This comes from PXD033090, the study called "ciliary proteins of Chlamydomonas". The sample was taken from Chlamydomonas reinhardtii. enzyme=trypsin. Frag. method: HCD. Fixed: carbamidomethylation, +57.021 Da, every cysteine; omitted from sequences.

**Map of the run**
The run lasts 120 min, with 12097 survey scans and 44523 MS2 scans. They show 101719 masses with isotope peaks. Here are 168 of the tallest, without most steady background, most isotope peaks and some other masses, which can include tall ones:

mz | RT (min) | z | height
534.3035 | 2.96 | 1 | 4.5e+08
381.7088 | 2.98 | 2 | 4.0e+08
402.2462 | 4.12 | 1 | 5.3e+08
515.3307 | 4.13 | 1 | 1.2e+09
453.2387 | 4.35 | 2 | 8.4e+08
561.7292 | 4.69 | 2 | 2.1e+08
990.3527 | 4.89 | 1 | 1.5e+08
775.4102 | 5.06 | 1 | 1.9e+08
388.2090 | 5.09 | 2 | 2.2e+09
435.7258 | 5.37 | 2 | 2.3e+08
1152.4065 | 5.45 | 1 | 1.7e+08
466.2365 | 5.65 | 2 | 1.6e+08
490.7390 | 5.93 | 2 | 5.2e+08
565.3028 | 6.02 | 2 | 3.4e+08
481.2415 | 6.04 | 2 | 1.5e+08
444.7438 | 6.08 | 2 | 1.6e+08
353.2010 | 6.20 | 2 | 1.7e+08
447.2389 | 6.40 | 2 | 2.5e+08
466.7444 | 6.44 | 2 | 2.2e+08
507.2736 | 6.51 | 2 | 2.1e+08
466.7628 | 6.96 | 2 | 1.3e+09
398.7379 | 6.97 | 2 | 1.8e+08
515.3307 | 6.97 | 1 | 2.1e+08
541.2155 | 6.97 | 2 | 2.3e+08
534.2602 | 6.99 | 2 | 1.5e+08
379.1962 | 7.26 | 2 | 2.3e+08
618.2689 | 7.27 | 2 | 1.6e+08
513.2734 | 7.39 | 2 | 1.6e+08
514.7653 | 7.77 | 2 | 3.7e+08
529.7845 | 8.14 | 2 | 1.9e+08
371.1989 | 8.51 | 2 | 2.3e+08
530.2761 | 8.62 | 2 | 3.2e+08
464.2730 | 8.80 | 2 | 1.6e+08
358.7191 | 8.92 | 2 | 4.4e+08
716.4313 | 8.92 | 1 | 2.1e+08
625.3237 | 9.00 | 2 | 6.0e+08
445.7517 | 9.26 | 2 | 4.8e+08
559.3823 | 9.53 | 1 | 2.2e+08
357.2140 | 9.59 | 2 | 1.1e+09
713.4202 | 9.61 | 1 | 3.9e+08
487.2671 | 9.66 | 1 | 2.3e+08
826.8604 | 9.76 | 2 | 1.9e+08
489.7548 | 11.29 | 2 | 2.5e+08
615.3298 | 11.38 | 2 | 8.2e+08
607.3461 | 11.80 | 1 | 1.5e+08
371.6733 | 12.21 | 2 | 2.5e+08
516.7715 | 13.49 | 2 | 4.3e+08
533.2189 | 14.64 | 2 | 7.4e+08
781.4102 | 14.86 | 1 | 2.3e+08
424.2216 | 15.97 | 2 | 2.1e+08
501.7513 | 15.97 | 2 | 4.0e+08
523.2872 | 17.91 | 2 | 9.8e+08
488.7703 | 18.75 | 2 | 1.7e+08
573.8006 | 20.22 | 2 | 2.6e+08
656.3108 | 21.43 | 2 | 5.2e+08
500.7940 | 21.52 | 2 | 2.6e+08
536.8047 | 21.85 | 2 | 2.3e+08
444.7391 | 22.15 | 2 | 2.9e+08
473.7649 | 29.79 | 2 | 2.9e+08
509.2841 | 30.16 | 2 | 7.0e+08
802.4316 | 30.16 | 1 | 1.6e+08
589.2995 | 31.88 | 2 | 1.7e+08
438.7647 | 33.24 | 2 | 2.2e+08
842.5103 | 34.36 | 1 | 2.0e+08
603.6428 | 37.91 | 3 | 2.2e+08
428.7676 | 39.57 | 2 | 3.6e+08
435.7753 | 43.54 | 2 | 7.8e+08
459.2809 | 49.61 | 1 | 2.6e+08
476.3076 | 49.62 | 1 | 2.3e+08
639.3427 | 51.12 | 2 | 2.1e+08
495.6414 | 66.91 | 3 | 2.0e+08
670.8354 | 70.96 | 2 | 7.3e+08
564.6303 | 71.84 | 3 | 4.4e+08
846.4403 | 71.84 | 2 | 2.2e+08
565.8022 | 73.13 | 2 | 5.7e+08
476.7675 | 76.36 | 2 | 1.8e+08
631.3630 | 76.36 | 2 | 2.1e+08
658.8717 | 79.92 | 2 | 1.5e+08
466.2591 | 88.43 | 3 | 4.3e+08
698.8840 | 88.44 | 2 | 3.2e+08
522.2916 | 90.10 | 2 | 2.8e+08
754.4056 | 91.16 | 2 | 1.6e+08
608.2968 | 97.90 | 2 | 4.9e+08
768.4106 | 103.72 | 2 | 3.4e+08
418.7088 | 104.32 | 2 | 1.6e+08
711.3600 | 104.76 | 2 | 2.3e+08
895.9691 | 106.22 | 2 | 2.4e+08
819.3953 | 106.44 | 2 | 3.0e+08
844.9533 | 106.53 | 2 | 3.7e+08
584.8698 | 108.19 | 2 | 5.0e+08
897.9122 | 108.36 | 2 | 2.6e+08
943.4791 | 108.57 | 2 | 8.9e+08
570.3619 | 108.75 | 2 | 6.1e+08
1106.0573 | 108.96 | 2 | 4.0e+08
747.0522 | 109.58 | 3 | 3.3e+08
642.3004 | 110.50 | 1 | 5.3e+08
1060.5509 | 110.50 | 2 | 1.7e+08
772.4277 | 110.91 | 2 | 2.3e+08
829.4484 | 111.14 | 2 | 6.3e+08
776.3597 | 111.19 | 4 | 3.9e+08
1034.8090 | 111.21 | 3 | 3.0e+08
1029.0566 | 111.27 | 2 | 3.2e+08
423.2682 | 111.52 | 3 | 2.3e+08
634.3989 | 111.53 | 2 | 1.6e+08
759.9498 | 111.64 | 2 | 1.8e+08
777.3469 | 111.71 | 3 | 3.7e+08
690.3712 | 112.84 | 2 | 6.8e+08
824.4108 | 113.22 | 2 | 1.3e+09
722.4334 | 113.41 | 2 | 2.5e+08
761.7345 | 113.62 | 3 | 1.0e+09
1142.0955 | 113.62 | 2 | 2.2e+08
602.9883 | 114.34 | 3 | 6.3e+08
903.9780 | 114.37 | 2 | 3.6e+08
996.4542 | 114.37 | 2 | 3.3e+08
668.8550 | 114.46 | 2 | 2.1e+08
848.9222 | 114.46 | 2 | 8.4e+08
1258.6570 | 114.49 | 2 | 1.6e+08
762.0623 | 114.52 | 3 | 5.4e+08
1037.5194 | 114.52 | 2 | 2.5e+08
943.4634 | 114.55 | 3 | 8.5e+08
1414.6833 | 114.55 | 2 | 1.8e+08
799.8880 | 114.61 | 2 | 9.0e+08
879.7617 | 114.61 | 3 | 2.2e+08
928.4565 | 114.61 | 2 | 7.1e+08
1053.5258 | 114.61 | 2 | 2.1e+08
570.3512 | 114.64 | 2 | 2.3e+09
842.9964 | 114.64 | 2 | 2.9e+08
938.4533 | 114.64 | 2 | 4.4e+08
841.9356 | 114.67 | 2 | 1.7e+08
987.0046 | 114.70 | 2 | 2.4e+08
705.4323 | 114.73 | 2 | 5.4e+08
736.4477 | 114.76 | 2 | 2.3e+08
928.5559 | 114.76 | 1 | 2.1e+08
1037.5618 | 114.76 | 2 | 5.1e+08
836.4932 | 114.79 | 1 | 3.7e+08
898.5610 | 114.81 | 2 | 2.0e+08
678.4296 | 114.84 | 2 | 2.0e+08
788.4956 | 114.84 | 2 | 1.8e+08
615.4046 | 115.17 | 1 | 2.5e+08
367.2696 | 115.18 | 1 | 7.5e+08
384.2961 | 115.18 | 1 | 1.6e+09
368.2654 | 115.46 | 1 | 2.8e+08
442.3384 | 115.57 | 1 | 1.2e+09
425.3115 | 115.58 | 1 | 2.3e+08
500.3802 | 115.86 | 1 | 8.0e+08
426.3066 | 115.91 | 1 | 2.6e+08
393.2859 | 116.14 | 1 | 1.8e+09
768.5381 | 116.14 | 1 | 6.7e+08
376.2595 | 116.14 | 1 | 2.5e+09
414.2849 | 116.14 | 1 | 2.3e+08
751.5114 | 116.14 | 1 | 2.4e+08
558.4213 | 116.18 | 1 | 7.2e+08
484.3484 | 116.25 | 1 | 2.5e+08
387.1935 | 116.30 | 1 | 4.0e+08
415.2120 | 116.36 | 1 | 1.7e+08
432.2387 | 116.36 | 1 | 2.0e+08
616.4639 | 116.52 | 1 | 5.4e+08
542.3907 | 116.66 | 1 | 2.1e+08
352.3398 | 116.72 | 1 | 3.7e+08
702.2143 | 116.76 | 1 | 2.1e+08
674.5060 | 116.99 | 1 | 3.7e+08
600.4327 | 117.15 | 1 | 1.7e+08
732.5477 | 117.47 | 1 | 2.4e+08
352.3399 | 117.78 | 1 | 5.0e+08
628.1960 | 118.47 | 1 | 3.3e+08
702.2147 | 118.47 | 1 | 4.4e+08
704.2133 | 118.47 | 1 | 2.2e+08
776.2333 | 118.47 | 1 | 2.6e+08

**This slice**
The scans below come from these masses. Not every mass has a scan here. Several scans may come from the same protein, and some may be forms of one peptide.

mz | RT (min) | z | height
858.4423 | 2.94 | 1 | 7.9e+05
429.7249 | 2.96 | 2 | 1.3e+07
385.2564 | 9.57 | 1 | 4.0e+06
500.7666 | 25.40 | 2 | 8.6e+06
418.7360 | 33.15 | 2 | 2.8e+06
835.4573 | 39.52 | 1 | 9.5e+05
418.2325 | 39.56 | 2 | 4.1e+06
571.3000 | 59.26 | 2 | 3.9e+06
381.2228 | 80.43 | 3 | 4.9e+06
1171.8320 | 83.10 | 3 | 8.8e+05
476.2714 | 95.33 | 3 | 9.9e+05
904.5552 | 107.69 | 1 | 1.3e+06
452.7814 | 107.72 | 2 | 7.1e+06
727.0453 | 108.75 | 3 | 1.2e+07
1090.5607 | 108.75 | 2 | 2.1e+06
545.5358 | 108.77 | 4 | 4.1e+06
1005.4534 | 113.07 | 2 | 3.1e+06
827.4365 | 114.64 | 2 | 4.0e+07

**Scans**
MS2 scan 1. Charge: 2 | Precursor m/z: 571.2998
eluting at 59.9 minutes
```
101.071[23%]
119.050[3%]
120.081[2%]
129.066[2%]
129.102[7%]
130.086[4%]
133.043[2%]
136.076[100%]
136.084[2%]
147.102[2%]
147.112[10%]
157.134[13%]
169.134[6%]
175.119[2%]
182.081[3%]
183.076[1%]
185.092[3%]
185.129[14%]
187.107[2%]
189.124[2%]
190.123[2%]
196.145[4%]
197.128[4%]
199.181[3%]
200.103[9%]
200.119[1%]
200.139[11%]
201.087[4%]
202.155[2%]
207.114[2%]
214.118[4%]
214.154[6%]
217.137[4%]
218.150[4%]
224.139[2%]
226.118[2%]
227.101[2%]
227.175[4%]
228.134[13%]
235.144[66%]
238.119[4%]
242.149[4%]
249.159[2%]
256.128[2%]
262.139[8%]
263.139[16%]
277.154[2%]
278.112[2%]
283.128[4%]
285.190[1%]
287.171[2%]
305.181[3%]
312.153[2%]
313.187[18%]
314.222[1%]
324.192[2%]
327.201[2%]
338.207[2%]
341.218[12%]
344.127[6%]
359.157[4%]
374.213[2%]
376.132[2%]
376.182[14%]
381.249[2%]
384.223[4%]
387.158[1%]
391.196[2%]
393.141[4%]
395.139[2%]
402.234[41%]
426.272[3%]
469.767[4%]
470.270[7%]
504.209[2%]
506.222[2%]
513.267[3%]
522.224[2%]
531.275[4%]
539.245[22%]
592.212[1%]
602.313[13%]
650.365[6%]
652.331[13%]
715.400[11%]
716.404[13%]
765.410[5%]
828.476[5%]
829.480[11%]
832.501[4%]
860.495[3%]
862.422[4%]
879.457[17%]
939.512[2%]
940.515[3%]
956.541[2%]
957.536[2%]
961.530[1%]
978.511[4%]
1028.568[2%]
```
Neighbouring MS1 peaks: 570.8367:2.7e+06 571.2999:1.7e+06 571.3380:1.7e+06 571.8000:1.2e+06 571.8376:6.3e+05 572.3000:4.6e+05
Matches:
1. YVNLIYNDK	99%
Fragment matches:
- 129.102: y1-H2O
- 130.086: y1-NH3
- 136.076: Y immonium
- 147.112: y1
- 199.181: internal LI-CO
- 200.139: internal NL-CO
- 214.118: internal VN
- 227.175: internal LI
- 228.134: internal NL
- 235.144: a2
- 249.159: internal IY-CO
- 262.139: y2
- 263.139: b2
- 277.154: internal IY
- 278.112: internal YN
- 327.201: internal VNL
- 341.218: internal NLI
- 359.157: y3-NH3
- 376.182: y3
- 391.196: internal IYN
- 393.141: internal YND
- 506.222: internal IYND
- 522.224: y4-NH3
- 539.245: y4
- 652.331: y5
- 765.410: y6
- 862.422: y7-NH3
- 879.457: y7
Probably co-isolated: LAQLLAEPSAK, charge 2, m/z 570.84; its peaks: b2 185.129, y2 218.150, y3 305.181, b3 313.187, y4 402.234, b4 426.272, y5 531.275, y6 602.313, y7 715.400, y8 828.476, y9 956.541

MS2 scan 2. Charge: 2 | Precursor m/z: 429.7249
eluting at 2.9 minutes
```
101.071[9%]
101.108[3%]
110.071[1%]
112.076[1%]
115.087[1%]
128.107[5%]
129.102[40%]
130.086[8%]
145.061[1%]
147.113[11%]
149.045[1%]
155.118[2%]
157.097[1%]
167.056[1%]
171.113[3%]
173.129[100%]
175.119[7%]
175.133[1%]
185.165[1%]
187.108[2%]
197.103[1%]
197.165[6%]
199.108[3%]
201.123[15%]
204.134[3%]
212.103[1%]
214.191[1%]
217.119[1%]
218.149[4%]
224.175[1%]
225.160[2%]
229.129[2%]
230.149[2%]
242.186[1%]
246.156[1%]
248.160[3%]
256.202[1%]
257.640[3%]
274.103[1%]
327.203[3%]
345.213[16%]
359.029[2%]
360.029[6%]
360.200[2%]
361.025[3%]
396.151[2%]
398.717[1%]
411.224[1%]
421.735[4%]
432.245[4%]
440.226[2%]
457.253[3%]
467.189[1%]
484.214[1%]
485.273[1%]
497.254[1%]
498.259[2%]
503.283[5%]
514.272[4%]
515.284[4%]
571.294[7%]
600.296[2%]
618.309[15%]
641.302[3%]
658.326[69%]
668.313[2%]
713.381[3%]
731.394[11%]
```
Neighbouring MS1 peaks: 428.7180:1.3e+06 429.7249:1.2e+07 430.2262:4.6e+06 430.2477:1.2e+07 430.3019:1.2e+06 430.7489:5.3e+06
Matches:
1. TVSGGPNAR	99%
Fragment matches:
- 145.061: internal SG
- 173.129: a2
- 175.119: y1
- 187.108: internal VS
- 201.123: b2
- 212.103: internal PN
- 229.129: y4²⁺
- 246.156: y2
- 257.640: y5²⁺
- 360.200: y3
- 440.226: y4-NH3
- 457.253: y4
- 514.272: y5
- 571.294: y6
- 641.302: y7-NH3
- 658.326: y7
Probably co-isolated: KIDASPTK, charge 2, m/z 430.25; its peaks: y1 147.113, b2 242.186, y2 248.160, y3 345.213, y4 432.245, y5 503.283, b5 515.284, y6 618.309, b7 713.381, y7 731.394

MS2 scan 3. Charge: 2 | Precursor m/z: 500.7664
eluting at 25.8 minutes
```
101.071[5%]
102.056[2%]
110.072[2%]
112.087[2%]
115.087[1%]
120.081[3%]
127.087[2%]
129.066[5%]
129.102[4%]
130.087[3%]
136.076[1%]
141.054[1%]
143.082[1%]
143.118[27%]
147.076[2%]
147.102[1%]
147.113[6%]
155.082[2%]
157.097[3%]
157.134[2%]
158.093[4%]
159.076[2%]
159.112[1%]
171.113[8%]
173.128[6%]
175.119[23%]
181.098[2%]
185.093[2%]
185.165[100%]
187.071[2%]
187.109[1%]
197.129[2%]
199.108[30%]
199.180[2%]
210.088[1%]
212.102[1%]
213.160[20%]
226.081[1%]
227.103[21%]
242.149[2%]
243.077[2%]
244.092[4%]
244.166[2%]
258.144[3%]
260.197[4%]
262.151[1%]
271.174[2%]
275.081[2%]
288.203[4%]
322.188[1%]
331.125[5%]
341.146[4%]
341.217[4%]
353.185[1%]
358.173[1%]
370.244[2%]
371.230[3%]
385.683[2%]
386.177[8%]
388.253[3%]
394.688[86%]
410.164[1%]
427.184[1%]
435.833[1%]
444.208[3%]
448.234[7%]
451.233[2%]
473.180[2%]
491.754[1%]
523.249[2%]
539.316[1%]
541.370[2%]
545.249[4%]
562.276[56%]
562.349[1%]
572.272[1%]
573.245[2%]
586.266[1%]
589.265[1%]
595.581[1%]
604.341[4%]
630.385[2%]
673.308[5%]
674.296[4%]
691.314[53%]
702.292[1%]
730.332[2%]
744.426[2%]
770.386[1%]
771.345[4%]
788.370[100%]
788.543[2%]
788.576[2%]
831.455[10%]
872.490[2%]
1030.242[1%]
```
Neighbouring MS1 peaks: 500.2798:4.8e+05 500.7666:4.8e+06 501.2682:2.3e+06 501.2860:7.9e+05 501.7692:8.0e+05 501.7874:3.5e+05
Matches:
1. VLPENCLR	99%
Fragment matches:
- 102.056: E immonium
- 112.087: R-NH3 immonium
- 158.093: y1-NH3
- 175.119: y1
- 185.165: a2
- 199.108: internal PE-CO
- 213.160: b2
- 226.081: internal EN-H2O
- 227.103: internal PE
- 244.092: internal EN
- 271.174: y2-NH3
- 275.081: internal NC
- 288.203: y2
- 341.146: internal PEN
- 385.683: y6-H2O²⁺
- 386.177: y6-NH3²⁺
- 394.688: y6²⁺
- 448.234: y3
- 451.233: y7²⁺
- 545.249: y4-NH3
- 562.276: y4
- 673.308: y5-H2O
- 674.296: y5-NH3
- 691.314: y5
- 771.345: y6-NH3
- 788.370: y6

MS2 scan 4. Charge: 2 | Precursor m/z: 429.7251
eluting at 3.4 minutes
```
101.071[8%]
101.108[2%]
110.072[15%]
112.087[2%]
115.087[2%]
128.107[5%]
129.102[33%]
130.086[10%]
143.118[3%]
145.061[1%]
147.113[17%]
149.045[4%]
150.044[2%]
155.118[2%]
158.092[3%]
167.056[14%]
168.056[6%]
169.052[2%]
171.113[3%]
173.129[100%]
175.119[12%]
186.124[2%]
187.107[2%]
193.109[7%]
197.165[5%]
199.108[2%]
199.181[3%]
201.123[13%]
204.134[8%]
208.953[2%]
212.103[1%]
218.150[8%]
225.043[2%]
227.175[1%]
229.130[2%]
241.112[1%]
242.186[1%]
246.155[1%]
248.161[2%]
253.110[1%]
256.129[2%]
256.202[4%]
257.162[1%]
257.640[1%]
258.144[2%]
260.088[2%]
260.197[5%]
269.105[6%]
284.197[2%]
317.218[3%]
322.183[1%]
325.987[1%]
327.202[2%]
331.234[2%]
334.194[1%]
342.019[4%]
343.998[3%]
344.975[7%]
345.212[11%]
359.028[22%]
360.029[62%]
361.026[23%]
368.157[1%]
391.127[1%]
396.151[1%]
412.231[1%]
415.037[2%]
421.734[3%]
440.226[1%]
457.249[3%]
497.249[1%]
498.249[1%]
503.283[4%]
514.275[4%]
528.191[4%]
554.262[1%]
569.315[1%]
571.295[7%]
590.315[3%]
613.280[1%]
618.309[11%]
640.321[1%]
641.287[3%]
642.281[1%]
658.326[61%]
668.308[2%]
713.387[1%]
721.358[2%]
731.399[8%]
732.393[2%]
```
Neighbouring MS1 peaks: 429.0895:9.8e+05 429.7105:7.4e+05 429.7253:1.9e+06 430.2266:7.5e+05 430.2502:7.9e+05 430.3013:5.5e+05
The same precursor as scan 2. Recurring here: scan 2's y1, y2, y4, y4²⁺, y5, y5²⁺, y6 and y7.
Matches:
1. TVSGGPNAR	99%
Fragment matches:
- 112.087: R-NH3 immonium
- 158.092: y1-NH3
- 173.129: a2
- 175.119: y1
- 201.123: b2
- 212.103: internal GGP
- 229.130: y4²⁺
- 246.155: y2
- 257.640: y5²⁺
- 440.226: y4-NH3
- 457.249: y4
- 497.249: y5-NH3
- 514.275: y5
- 554.262: y6-NH3
- 571.295: y6
- 640.321: y7-H2O
- 658.326: y7
Probably co-isolated: HMSGDLAK, charge 2, m/z 429.71; its peaks: y1 147.113, y2 218.150, b2 269.105, y3 331.234, y5 503.283, y6 590.315, y7 721.358

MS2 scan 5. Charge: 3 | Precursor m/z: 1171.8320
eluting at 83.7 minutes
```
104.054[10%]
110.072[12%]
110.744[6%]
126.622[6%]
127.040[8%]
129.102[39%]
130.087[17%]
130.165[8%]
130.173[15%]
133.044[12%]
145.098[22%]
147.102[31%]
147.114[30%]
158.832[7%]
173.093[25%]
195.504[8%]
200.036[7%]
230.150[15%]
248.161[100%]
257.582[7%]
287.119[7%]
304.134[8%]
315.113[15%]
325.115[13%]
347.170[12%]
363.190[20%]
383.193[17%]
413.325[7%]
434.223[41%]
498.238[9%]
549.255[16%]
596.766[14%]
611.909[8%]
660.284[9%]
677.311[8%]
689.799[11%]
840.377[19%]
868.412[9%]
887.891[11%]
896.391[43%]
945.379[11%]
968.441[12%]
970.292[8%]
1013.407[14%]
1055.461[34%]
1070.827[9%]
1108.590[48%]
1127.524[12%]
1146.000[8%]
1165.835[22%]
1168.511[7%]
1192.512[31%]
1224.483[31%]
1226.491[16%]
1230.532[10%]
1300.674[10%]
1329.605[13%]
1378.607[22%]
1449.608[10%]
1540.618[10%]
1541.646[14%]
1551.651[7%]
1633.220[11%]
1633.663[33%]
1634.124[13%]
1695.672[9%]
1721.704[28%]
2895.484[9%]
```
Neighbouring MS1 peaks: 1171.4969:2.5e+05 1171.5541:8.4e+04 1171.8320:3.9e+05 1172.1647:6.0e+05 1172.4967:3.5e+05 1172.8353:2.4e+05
Matches:
1. TAMCDYDRPNPGATGNPGCVWHSQYQDADTK selected as M+1	95%
Fragment matches:
- 104.054: M immonium
- 110.072: H immonium
- 129.102: y1-H2O
- 130.087: y1-NH3
- 133.044: C(cam) immonium
- 145.098: a2
- 147.114: y1
- 173.093: b2
- 230.150: y2-H2O
- 248.161: y2
- 304.134: b3
- 315.113: internal PGC
- 363.190: y3
- 434.223: y4
- 549.255: y5
- 596.766: y10²⁺
- 660.284: y6-NH3
- 677.311: y6
- 689.799: y11²⁺
- 840.377: y7
- 887.891: y15-NH3²⁺
- 896.391: y15²⁺
- 968.441: y8
- 1055.461: y9
- 1165.835: prec-NH3³⁺
- 1192.512: y10
- 1224.483: b10
- 1378.607: y11
- 1449.608: b13
- 1721.704: b16

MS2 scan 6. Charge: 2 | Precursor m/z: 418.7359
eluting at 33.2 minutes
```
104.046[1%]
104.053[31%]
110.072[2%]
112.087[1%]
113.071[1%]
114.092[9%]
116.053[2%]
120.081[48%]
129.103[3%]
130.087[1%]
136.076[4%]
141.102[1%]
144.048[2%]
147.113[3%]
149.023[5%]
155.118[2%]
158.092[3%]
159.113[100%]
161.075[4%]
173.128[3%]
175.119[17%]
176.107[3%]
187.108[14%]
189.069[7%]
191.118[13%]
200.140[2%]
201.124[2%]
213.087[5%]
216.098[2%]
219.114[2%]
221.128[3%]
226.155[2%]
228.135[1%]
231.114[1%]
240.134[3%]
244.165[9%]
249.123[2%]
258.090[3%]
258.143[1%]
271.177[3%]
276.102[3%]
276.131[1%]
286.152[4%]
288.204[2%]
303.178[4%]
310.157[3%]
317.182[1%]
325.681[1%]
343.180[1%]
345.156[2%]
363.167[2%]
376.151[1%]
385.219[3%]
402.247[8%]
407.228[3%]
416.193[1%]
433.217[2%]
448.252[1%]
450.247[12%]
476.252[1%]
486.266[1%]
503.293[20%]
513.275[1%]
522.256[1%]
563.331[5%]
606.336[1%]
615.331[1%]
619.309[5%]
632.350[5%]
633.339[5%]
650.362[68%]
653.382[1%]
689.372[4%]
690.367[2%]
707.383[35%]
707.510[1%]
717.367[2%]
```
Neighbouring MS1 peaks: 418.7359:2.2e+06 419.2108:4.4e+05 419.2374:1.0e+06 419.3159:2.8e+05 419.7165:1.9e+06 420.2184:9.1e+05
Matches:
1. SVFTNIR	95%
Fragment matches:
- 112.087: R-NH3 immonium
- 120.081: F immonium
- 158.092: y1-NH3
- 159.113: a2
- 175.119: y1
- 187.108: b2
- 200.140: internal NI-CO
- 216.098: internal TN
- 221.128: internal FT-CO
- 228.135: internal NI
- 231.114: internal FT-H2O
- 249.123: internal FT
- 271.177: y2-NH3
- 288.204: y2
- 325.681: y5²⁺
- 345.156: internal FTN-H2O
- 363.167: internal FTN
- 385.219: y3-NH3
- 402.247: y3
- 476.252: internal FTNI
- 486.266: y4-NH3
- 503.293: y4
- 632.350: y5-H2O
- 633.339: y5-NH3
- 650.362: y5
Probably co-isolated: MGSLFQR, charge 2, m/z 419.72; its peaks: b2 189.069, b3 276.102, y2 303.178, y3 450.247, y4 563.331, y6 707.383

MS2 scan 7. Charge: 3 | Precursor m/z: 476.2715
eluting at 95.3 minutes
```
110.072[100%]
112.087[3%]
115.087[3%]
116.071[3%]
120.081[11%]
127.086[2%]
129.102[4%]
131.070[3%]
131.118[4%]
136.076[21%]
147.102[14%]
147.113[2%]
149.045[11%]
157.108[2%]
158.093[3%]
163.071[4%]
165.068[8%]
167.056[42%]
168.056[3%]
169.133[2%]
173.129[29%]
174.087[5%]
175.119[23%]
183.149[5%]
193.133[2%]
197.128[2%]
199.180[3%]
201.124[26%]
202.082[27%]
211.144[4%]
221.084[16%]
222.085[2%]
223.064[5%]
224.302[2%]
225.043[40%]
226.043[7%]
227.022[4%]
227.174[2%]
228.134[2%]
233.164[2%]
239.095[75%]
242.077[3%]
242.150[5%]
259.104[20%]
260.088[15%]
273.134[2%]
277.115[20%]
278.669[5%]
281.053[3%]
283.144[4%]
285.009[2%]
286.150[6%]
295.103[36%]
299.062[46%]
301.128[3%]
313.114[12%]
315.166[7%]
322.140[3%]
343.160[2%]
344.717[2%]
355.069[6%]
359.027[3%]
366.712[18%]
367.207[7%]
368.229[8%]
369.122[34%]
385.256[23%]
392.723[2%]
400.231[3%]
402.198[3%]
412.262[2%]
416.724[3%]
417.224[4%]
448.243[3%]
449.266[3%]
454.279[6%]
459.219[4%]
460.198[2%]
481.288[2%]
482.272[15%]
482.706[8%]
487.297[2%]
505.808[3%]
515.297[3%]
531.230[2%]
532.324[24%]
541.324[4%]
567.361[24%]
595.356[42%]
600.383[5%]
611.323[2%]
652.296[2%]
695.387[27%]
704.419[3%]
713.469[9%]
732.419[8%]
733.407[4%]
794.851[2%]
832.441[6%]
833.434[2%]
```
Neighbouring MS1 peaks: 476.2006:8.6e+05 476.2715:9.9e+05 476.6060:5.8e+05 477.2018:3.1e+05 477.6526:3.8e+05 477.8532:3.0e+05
Matches:
1. [Acetyl]-SRPVIHYFPIR	99%
Fragment matches:
- 110.072: H immonium
- 112.087: R-NH3 immonium
- 120.081: F immonium
- 136.076: Y immonium
- 157.108: y1-H2O
- 158.093: y1-NH3
- 175.119: y1
- 193.133: y3²⁺
- 286.150: b2
- 366.712: b6²⁺
- 368.229: y3-NH3
- 385.256: y3
- 416.724: y6²⁺
- 448.243: b7²⁺
- 454.279: a4
- 482.272: b4
- 515.297: y4-NH3
- 532.324: y4
- 567.361: a5
- 595.356: b5
- 695.387: y5
- 704.419: a6
- 732.419: b6
- 832.441: y6

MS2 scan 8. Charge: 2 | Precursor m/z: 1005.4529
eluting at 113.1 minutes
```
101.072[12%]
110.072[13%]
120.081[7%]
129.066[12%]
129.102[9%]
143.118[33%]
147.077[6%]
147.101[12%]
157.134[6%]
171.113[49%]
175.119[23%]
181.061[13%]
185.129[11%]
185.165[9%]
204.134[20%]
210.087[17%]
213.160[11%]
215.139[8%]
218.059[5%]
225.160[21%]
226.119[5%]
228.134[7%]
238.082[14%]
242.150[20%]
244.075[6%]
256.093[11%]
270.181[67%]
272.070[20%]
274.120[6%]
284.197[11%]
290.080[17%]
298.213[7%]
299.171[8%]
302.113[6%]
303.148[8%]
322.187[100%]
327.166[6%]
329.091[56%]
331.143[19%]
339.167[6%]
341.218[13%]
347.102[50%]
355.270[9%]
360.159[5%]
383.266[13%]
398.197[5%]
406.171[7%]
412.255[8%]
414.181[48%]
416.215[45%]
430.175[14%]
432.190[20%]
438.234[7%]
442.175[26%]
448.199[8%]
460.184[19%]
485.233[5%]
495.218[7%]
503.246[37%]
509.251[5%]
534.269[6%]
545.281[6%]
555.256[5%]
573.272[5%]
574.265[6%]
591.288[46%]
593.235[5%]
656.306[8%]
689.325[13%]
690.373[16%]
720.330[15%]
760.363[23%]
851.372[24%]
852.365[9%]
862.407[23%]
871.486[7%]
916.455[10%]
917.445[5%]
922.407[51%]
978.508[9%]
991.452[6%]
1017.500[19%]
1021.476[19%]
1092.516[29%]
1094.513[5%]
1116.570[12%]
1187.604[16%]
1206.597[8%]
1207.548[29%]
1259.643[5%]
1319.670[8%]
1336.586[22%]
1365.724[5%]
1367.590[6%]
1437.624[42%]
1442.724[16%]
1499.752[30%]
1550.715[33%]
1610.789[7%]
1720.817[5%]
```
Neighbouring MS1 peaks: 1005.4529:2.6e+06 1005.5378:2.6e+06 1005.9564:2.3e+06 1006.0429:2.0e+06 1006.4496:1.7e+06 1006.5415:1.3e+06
Matches:
1. ECGILTEDAVAMEGPDFR	99%
Fragment matches:
- 120.081: F immonium
- 175.119: y1
- 242.150: internal AVA
- 272.070: b2-H2O
- 284.197: internal GIL
- 290.080: b2
- 322.187: y2
- 329.091: b3-H2O
- 331.143: internal CGI
- 347.102: b3
- 432.190: a4
- 442.175: b4-H2O
- 460.184: b4
- 534.269: y4
- 555.256: b5-H2O
- 573.272: b5
- 574.265: y5-NH3
- 591.288: y5
- 656.306: b6-H2O
- 720.330: y6
- 851.372: y7
- 922.407: y8
- 1021.476: y9
- 1092.516: y10
- 1207.548: y11
- 1336.586: y12
- 1437.624: y13
- 1550.715: y14
- 1720.817: y16

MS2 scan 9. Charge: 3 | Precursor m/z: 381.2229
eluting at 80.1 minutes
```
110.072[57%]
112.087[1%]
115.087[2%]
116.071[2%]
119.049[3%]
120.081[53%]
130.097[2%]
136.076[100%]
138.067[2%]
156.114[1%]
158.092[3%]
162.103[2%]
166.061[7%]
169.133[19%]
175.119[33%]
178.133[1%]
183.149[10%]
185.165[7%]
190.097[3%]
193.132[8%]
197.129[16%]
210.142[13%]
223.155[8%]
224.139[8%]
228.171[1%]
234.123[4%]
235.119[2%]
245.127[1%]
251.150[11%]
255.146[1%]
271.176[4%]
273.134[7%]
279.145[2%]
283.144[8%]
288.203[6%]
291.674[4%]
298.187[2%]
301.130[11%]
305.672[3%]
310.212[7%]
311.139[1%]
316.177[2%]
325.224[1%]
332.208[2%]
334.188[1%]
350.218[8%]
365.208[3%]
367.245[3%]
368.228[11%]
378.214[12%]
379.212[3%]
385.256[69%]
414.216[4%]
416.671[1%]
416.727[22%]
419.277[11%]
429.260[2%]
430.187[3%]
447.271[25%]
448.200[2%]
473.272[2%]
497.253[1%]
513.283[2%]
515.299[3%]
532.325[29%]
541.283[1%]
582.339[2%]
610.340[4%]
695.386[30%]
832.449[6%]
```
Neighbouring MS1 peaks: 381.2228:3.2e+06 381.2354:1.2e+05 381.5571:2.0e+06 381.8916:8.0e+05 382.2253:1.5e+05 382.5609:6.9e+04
Against scan 7, this peptide measures about 285.15 Da lighter. Recurring here: scan 7's y1, y3, y3²⁺, y4, y5, y6 and y6²⁺. Moved by the same mass, divided by the ion's charge: that scan's b4 to 197.129 (b2 here), b5 to 310.212 (b3 here), b6 to 447.271 (b4 here), b6²⁺ to 224.139 (b4²⁺ here), b7²⁺ to 305.672 (b5²⁺ here).
Matches:
1. PVIHYFPIR	99%
Fragment matches:
- 110.072: H immonium
- 112.087: R-NH3 immonium
- 120.081: F immonium
- 136.076: Y immonium
- 158.092: y1-NH3
- 169.133: a2
- 175.119: y1
- 193.132: y3²⁺
- 197.129: b2
- 223.155: internal IH-CO
- 224.139: b4²⁺
- 245.127: internal FP
- 251.150: internal IH
- 271.176: y2-NH3
- 273.134: internal HY-CO
- 283.144: internal YF-CO
- 288.203: y2
- 301.130: internal HY
- 305.672: b5²⁺
- 310.212: b3
- 311.139: internal YF
- 350.218: internal VIH
- 367.245: y3-H2O
- 368.228: y3-NH3
- 385.256: y3
- 414.216: internal IHY
- 416.727: y6²⁺
- 419.277: a4
- 429.260: b4-H2O
- 447.271: b4
- 448.200: internal HYF
- 473.272: y7²⁺
- 513.283: internal VIHY
- 515.299: y4-NH3
- 532.325: y4
- 582.339: a5
- 610.340: b5
- 695.386: y5
- 832.449: y6

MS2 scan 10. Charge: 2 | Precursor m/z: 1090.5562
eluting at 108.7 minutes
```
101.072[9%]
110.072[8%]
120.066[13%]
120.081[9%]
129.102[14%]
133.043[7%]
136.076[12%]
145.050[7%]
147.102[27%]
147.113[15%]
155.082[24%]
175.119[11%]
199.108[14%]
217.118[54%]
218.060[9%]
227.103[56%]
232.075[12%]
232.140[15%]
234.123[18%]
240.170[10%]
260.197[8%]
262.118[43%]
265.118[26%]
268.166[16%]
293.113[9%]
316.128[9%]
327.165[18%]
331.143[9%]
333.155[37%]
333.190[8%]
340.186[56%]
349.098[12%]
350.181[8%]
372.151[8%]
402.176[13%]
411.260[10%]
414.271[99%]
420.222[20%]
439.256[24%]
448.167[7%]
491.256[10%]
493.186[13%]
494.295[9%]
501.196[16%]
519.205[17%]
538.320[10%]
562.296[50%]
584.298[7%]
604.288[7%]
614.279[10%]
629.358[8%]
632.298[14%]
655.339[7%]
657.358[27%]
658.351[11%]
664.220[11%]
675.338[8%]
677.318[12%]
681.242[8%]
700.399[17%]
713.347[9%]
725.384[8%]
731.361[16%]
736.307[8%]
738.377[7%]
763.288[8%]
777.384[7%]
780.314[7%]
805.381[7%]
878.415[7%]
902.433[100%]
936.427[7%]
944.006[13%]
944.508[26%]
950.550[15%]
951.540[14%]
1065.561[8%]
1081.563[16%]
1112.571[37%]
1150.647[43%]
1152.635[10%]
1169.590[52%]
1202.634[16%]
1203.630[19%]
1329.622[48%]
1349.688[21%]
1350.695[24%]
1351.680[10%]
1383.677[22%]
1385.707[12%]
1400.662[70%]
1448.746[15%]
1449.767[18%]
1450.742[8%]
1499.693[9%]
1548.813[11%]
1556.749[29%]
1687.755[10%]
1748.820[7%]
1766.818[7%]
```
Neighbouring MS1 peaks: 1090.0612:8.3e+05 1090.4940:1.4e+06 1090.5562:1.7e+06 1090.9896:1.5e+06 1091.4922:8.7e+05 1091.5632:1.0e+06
Matches: not identified

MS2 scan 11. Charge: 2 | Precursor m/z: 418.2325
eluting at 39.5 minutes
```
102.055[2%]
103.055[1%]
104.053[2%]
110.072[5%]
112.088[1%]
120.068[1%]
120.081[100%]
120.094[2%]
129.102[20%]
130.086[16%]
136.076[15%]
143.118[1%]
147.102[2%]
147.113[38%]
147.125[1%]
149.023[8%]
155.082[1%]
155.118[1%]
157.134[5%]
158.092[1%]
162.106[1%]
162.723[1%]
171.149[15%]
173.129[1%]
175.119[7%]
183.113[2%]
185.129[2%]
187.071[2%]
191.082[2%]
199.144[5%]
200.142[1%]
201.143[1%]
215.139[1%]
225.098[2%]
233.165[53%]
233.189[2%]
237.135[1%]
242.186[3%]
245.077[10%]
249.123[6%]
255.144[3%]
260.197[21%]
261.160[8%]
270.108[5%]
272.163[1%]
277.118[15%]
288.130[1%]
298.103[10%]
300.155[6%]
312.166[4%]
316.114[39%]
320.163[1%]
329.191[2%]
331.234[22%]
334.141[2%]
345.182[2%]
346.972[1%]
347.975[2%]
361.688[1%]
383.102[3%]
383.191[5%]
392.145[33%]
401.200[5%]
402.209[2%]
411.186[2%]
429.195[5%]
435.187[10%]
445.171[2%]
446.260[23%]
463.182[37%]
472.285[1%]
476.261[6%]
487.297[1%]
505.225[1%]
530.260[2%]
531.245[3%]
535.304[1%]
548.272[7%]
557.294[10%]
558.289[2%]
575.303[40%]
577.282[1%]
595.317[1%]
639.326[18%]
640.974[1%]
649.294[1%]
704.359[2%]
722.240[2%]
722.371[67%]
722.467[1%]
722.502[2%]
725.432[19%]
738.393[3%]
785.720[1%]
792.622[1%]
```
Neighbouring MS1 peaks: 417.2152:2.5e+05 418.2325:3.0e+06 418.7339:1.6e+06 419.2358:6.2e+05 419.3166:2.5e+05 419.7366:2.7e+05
Matches:
1. IFEDAIK	99%
Fragment matches:
- 102.055: E immonium
- 120.081: F immonium
- 129.102: y1-H2O
- 130.086: y1-NH3
- 147.113: y1
- 157.134: internal AI-CO
- 185.129: internal AI
- 187.071: internal DA
- 233.165: a2
- 242.186: y2-H2O
- 245.077: internal ED
- 249.123: internal FE-CO
- 260.197: y2
- 261.160: b2
- 277.118: internal FE
- 298.103: internal EDA-H2O
- 300.155: internal DAI
- 316.114: internal EDA
- 331.234: y3
- 361.688: y6²⁺
- 392.145: internal FED
- 429.195: internal EDAI
- 446.260: y4
- 463.182: internal FEDA
- 505.225: b4
- 557.294: y5-H2O
- 575.303: y5
- 704.359: y6-H2O
- 722.371: y6

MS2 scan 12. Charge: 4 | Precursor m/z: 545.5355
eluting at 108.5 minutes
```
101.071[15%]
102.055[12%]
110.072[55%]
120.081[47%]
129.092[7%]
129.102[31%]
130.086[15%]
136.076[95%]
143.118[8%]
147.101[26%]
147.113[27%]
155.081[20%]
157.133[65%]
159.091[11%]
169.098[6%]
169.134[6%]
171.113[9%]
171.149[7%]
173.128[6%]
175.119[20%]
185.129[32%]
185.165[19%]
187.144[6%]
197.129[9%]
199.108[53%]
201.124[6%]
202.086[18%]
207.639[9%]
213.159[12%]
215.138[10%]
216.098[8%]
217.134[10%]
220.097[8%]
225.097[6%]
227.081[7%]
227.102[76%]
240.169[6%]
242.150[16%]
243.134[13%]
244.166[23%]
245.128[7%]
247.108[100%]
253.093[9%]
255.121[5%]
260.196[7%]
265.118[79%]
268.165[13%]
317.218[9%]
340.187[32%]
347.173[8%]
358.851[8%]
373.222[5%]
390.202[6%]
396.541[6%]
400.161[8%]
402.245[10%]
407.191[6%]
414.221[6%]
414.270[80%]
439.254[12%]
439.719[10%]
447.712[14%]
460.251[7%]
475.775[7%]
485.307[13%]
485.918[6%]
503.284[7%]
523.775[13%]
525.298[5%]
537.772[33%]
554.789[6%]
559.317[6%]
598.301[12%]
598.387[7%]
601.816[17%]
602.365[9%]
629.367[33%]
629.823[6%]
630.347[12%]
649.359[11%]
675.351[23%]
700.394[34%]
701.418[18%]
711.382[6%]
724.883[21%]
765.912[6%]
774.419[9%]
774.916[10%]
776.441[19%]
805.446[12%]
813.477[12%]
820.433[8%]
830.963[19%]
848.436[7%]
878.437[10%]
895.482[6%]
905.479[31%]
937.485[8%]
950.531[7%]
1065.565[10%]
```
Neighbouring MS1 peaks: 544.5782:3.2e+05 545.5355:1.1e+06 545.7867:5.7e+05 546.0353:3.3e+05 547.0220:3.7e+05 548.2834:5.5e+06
Matches:
1. EYPELVVFHDHIASQPGIK	99%
Fragment matches:
- 101.071: Q immonium
- 102.055: a1
- 110.072: H immonium
- 120.081: F immonium
- 129.102: y1-H2O
- 130.086: y1-NH3
- 136.076: Y immonium
- 147.113: y1
- 207.639: y4²⁺
- 260.196: y2
- 265.118: a2
- 268.165: internal PGI
- 317.218: y3
- 340.187: internal PEL
- 400.161: internal FHD
- 414.270: y4
- 439.254: internal PELV
- 475.775: y9²⁺
- 525.298: y5-NH3
- 601.816: y11²⁺
- 629.367: y6
- 675.351: y12²⁺
- 700.394: y7
- 724.883: y13²⁺
- 765.912: y14-NH3²⁺
- 774.419: y14²⁺
- 774.916: y14²⁺ iso1
- 813.477: y8
- 830.963: y15²⁺
- 895.482: y16²⁺
- 950.531: y9
- 1065.565: y10

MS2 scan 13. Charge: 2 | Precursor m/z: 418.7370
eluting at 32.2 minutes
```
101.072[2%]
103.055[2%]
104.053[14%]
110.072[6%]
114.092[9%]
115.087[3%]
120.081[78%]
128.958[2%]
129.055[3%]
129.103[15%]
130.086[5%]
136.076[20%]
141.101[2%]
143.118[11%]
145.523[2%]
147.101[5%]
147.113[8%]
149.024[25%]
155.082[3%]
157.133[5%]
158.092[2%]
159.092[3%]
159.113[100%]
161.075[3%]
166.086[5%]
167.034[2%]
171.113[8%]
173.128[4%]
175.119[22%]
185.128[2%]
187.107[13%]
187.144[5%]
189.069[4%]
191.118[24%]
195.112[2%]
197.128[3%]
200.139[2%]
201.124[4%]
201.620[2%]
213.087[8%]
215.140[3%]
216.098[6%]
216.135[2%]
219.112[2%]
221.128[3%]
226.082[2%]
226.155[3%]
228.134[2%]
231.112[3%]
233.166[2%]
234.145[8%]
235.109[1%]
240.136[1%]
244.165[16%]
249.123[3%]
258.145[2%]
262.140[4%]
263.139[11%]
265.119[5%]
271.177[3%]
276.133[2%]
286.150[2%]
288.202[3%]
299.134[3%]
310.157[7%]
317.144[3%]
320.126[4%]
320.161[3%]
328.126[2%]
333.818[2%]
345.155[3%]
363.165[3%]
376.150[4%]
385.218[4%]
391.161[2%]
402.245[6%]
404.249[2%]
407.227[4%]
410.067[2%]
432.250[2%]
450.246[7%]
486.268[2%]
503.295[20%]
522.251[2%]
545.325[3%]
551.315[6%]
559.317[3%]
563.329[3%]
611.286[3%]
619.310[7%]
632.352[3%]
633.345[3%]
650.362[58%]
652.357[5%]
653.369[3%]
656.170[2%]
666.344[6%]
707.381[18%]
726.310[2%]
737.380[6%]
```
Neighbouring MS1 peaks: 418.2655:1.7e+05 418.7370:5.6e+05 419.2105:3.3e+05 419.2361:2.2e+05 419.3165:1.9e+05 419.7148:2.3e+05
The same precursor as scan 6. The peaks in common include that scan's b2, y1, y2, y3, y4 and y5.
Matches:
1. SVFTNIR	98%
Fragment matches:
- 120.081: F immonium
- 158.092: y1-NH3
- 159.113: a2
- 175.119: y1
- 187.107: b2
- 200.139: internal NI-CO
- 216.098: internal TN
- 221.128: internal FT-CO
- 228.134: internal NI
- 231.112: internal FT-H2O
- 249.123: internal FT
- 271.177: y2-NH3
- 288.202: y2
- 345.155: internal FTN-H2O
- 363.165: internal FTN
- 385.218: y3-NH3
- 402.245: y3
- 486.268: y4-NH3
- 503.295: y4
- 632.352: y5-H2O
- 650.362: y5

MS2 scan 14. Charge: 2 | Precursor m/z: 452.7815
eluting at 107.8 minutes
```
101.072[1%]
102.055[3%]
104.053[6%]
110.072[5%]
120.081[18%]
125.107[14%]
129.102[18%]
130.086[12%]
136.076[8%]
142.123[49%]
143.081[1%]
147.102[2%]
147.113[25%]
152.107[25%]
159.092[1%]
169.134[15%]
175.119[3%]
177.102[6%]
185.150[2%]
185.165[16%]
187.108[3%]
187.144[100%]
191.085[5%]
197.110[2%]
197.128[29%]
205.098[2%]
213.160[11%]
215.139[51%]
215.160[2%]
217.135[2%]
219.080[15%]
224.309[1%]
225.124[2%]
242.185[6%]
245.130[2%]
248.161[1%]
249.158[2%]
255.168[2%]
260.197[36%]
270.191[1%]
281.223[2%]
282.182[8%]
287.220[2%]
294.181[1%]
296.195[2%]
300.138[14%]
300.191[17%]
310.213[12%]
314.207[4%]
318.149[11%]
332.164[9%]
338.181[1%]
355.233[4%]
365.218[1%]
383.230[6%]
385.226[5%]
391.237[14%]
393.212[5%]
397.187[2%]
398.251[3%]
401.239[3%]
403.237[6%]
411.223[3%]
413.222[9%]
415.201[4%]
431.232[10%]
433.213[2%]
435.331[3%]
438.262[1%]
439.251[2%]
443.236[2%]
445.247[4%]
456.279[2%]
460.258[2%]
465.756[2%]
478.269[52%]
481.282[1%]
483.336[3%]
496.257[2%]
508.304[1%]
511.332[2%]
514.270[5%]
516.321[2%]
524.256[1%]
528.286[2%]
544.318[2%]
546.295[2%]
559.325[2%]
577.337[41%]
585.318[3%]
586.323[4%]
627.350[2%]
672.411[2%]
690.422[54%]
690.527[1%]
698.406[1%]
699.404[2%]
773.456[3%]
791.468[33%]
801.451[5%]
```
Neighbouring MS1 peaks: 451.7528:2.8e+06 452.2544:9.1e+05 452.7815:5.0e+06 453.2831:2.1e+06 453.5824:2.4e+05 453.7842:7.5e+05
Matches:
1. LTLVSMLK	99%
Fragment matches:
- 104.053: M immonium
- 129.102: y1-H2O
- 130.086: y1-NH3
- 147.113: y1
- 185.165: internal LV-CO
- 187.108: internal VS
- 187.144: a2
- 191.085: internal SM-CO
- 197.128: b2-H2O
- 213.160: internal LV
- 215.139: b2
- 217.135: internal ML-CO
- 219.080: internal SM
- 242.185: y2-H2O
- 245.130: internal ML
- 260.197: y2
- 282.182: internal LVS-H2O
- 296.195: internal TLV-H2O
- 300.138: internal VSM-H2O
- 300.191: internal LVS
- 310.213: b3-H2O
- 314.207: internal TLV
- 318.149: internal VSM
- 332.164: internal SML
- 391.237: y3
- 401.239: internal TLVS
- 431.232: internal LVSM
- 460.258: y4-H2O
- 478.269: y4
- 559.325: y5-H2O
- 577.337: y5
- 627.350: b6-H2O
- 672.411: y6-H2O
- 690.422: y6
- 773.456: y7-H2O
- 791.468: y7

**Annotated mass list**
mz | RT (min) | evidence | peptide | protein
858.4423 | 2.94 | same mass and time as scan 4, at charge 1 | TVSGGPNAR | Calcium-transporting ATPase (A0A2K3D2Z5)
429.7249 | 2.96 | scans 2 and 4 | TVSGGPNAR | Calcium-transporting ATPase (A0A2K3D2Z5)
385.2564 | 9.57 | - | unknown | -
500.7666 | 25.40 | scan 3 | VLPENCLR | Calcium-transporting ATPase (A0A2K3D2Z5)
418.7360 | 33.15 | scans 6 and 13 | SVFTNIR | Calcium-transporting ATPase (A0A2K3D2Z5)
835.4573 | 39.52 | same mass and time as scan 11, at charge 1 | IFEDAIK | glutathione transferase (A0A2K3CRU8)
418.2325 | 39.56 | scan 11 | IFEDAIK | glutathione transferase (A0A2K3CRU8)
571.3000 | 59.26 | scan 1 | YVNLIYNDK | glutathione transferase (A0A2K3CRU8)
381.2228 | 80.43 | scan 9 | PVIHYFPIR | glutathione transferase (A0A2K3CRU8)
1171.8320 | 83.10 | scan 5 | TAMCDYDRPNPGATGNPGCVWHSQYQDADTK selected as M+1 | Calcium-transporting ATPase (A0A2K3D2Z5)
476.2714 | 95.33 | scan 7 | [Acetyl]-SRPVIHYFPIR | glutathione transferase (A0A2K3CRU8)
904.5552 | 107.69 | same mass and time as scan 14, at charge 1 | LTLVSMLK | Calcium-transporting ATPase (A0A2K3D2Z5)
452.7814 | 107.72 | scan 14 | LTLVSMLK | Calcium-transporting ATPase (A0A2K3D2Z5)
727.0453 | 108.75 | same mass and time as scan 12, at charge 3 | EYPELVVFHDHIASQPGIK | glutathione transferase (A0A2K3CRU8)
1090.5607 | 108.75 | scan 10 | unknown | -
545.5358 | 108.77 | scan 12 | EYPELVVFHDHIASQPGIK | glutathione transferase (A0A2K3CRU8)
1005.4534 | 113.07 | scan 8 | ECGILTEDAVAMEGPDFR | Calcium-transporting ATPase (A0A2K3D2Z5)
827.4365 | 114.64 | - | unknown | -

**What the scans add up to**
- Scans 1, 7, 9, 11 and 12: 5 peptides of glutathione transferase (CHLRE_17g742300v5, A0A2K3CRU8). These scans cover residues 2-12, 102-110, 175-181 and 183-201 of its 219 residues.
- Scans 2, 3, 4, 5, 6, 8, 13 and 14: 6 peptides of Calcium-transporting ATPase (CHLRE_12g505350v5, A0A2K3D2Z5). These scans cover residues 619-636, 662-669, 730-736, 920-950, 1062-1069 and 1103-1111 of its 1127 residues.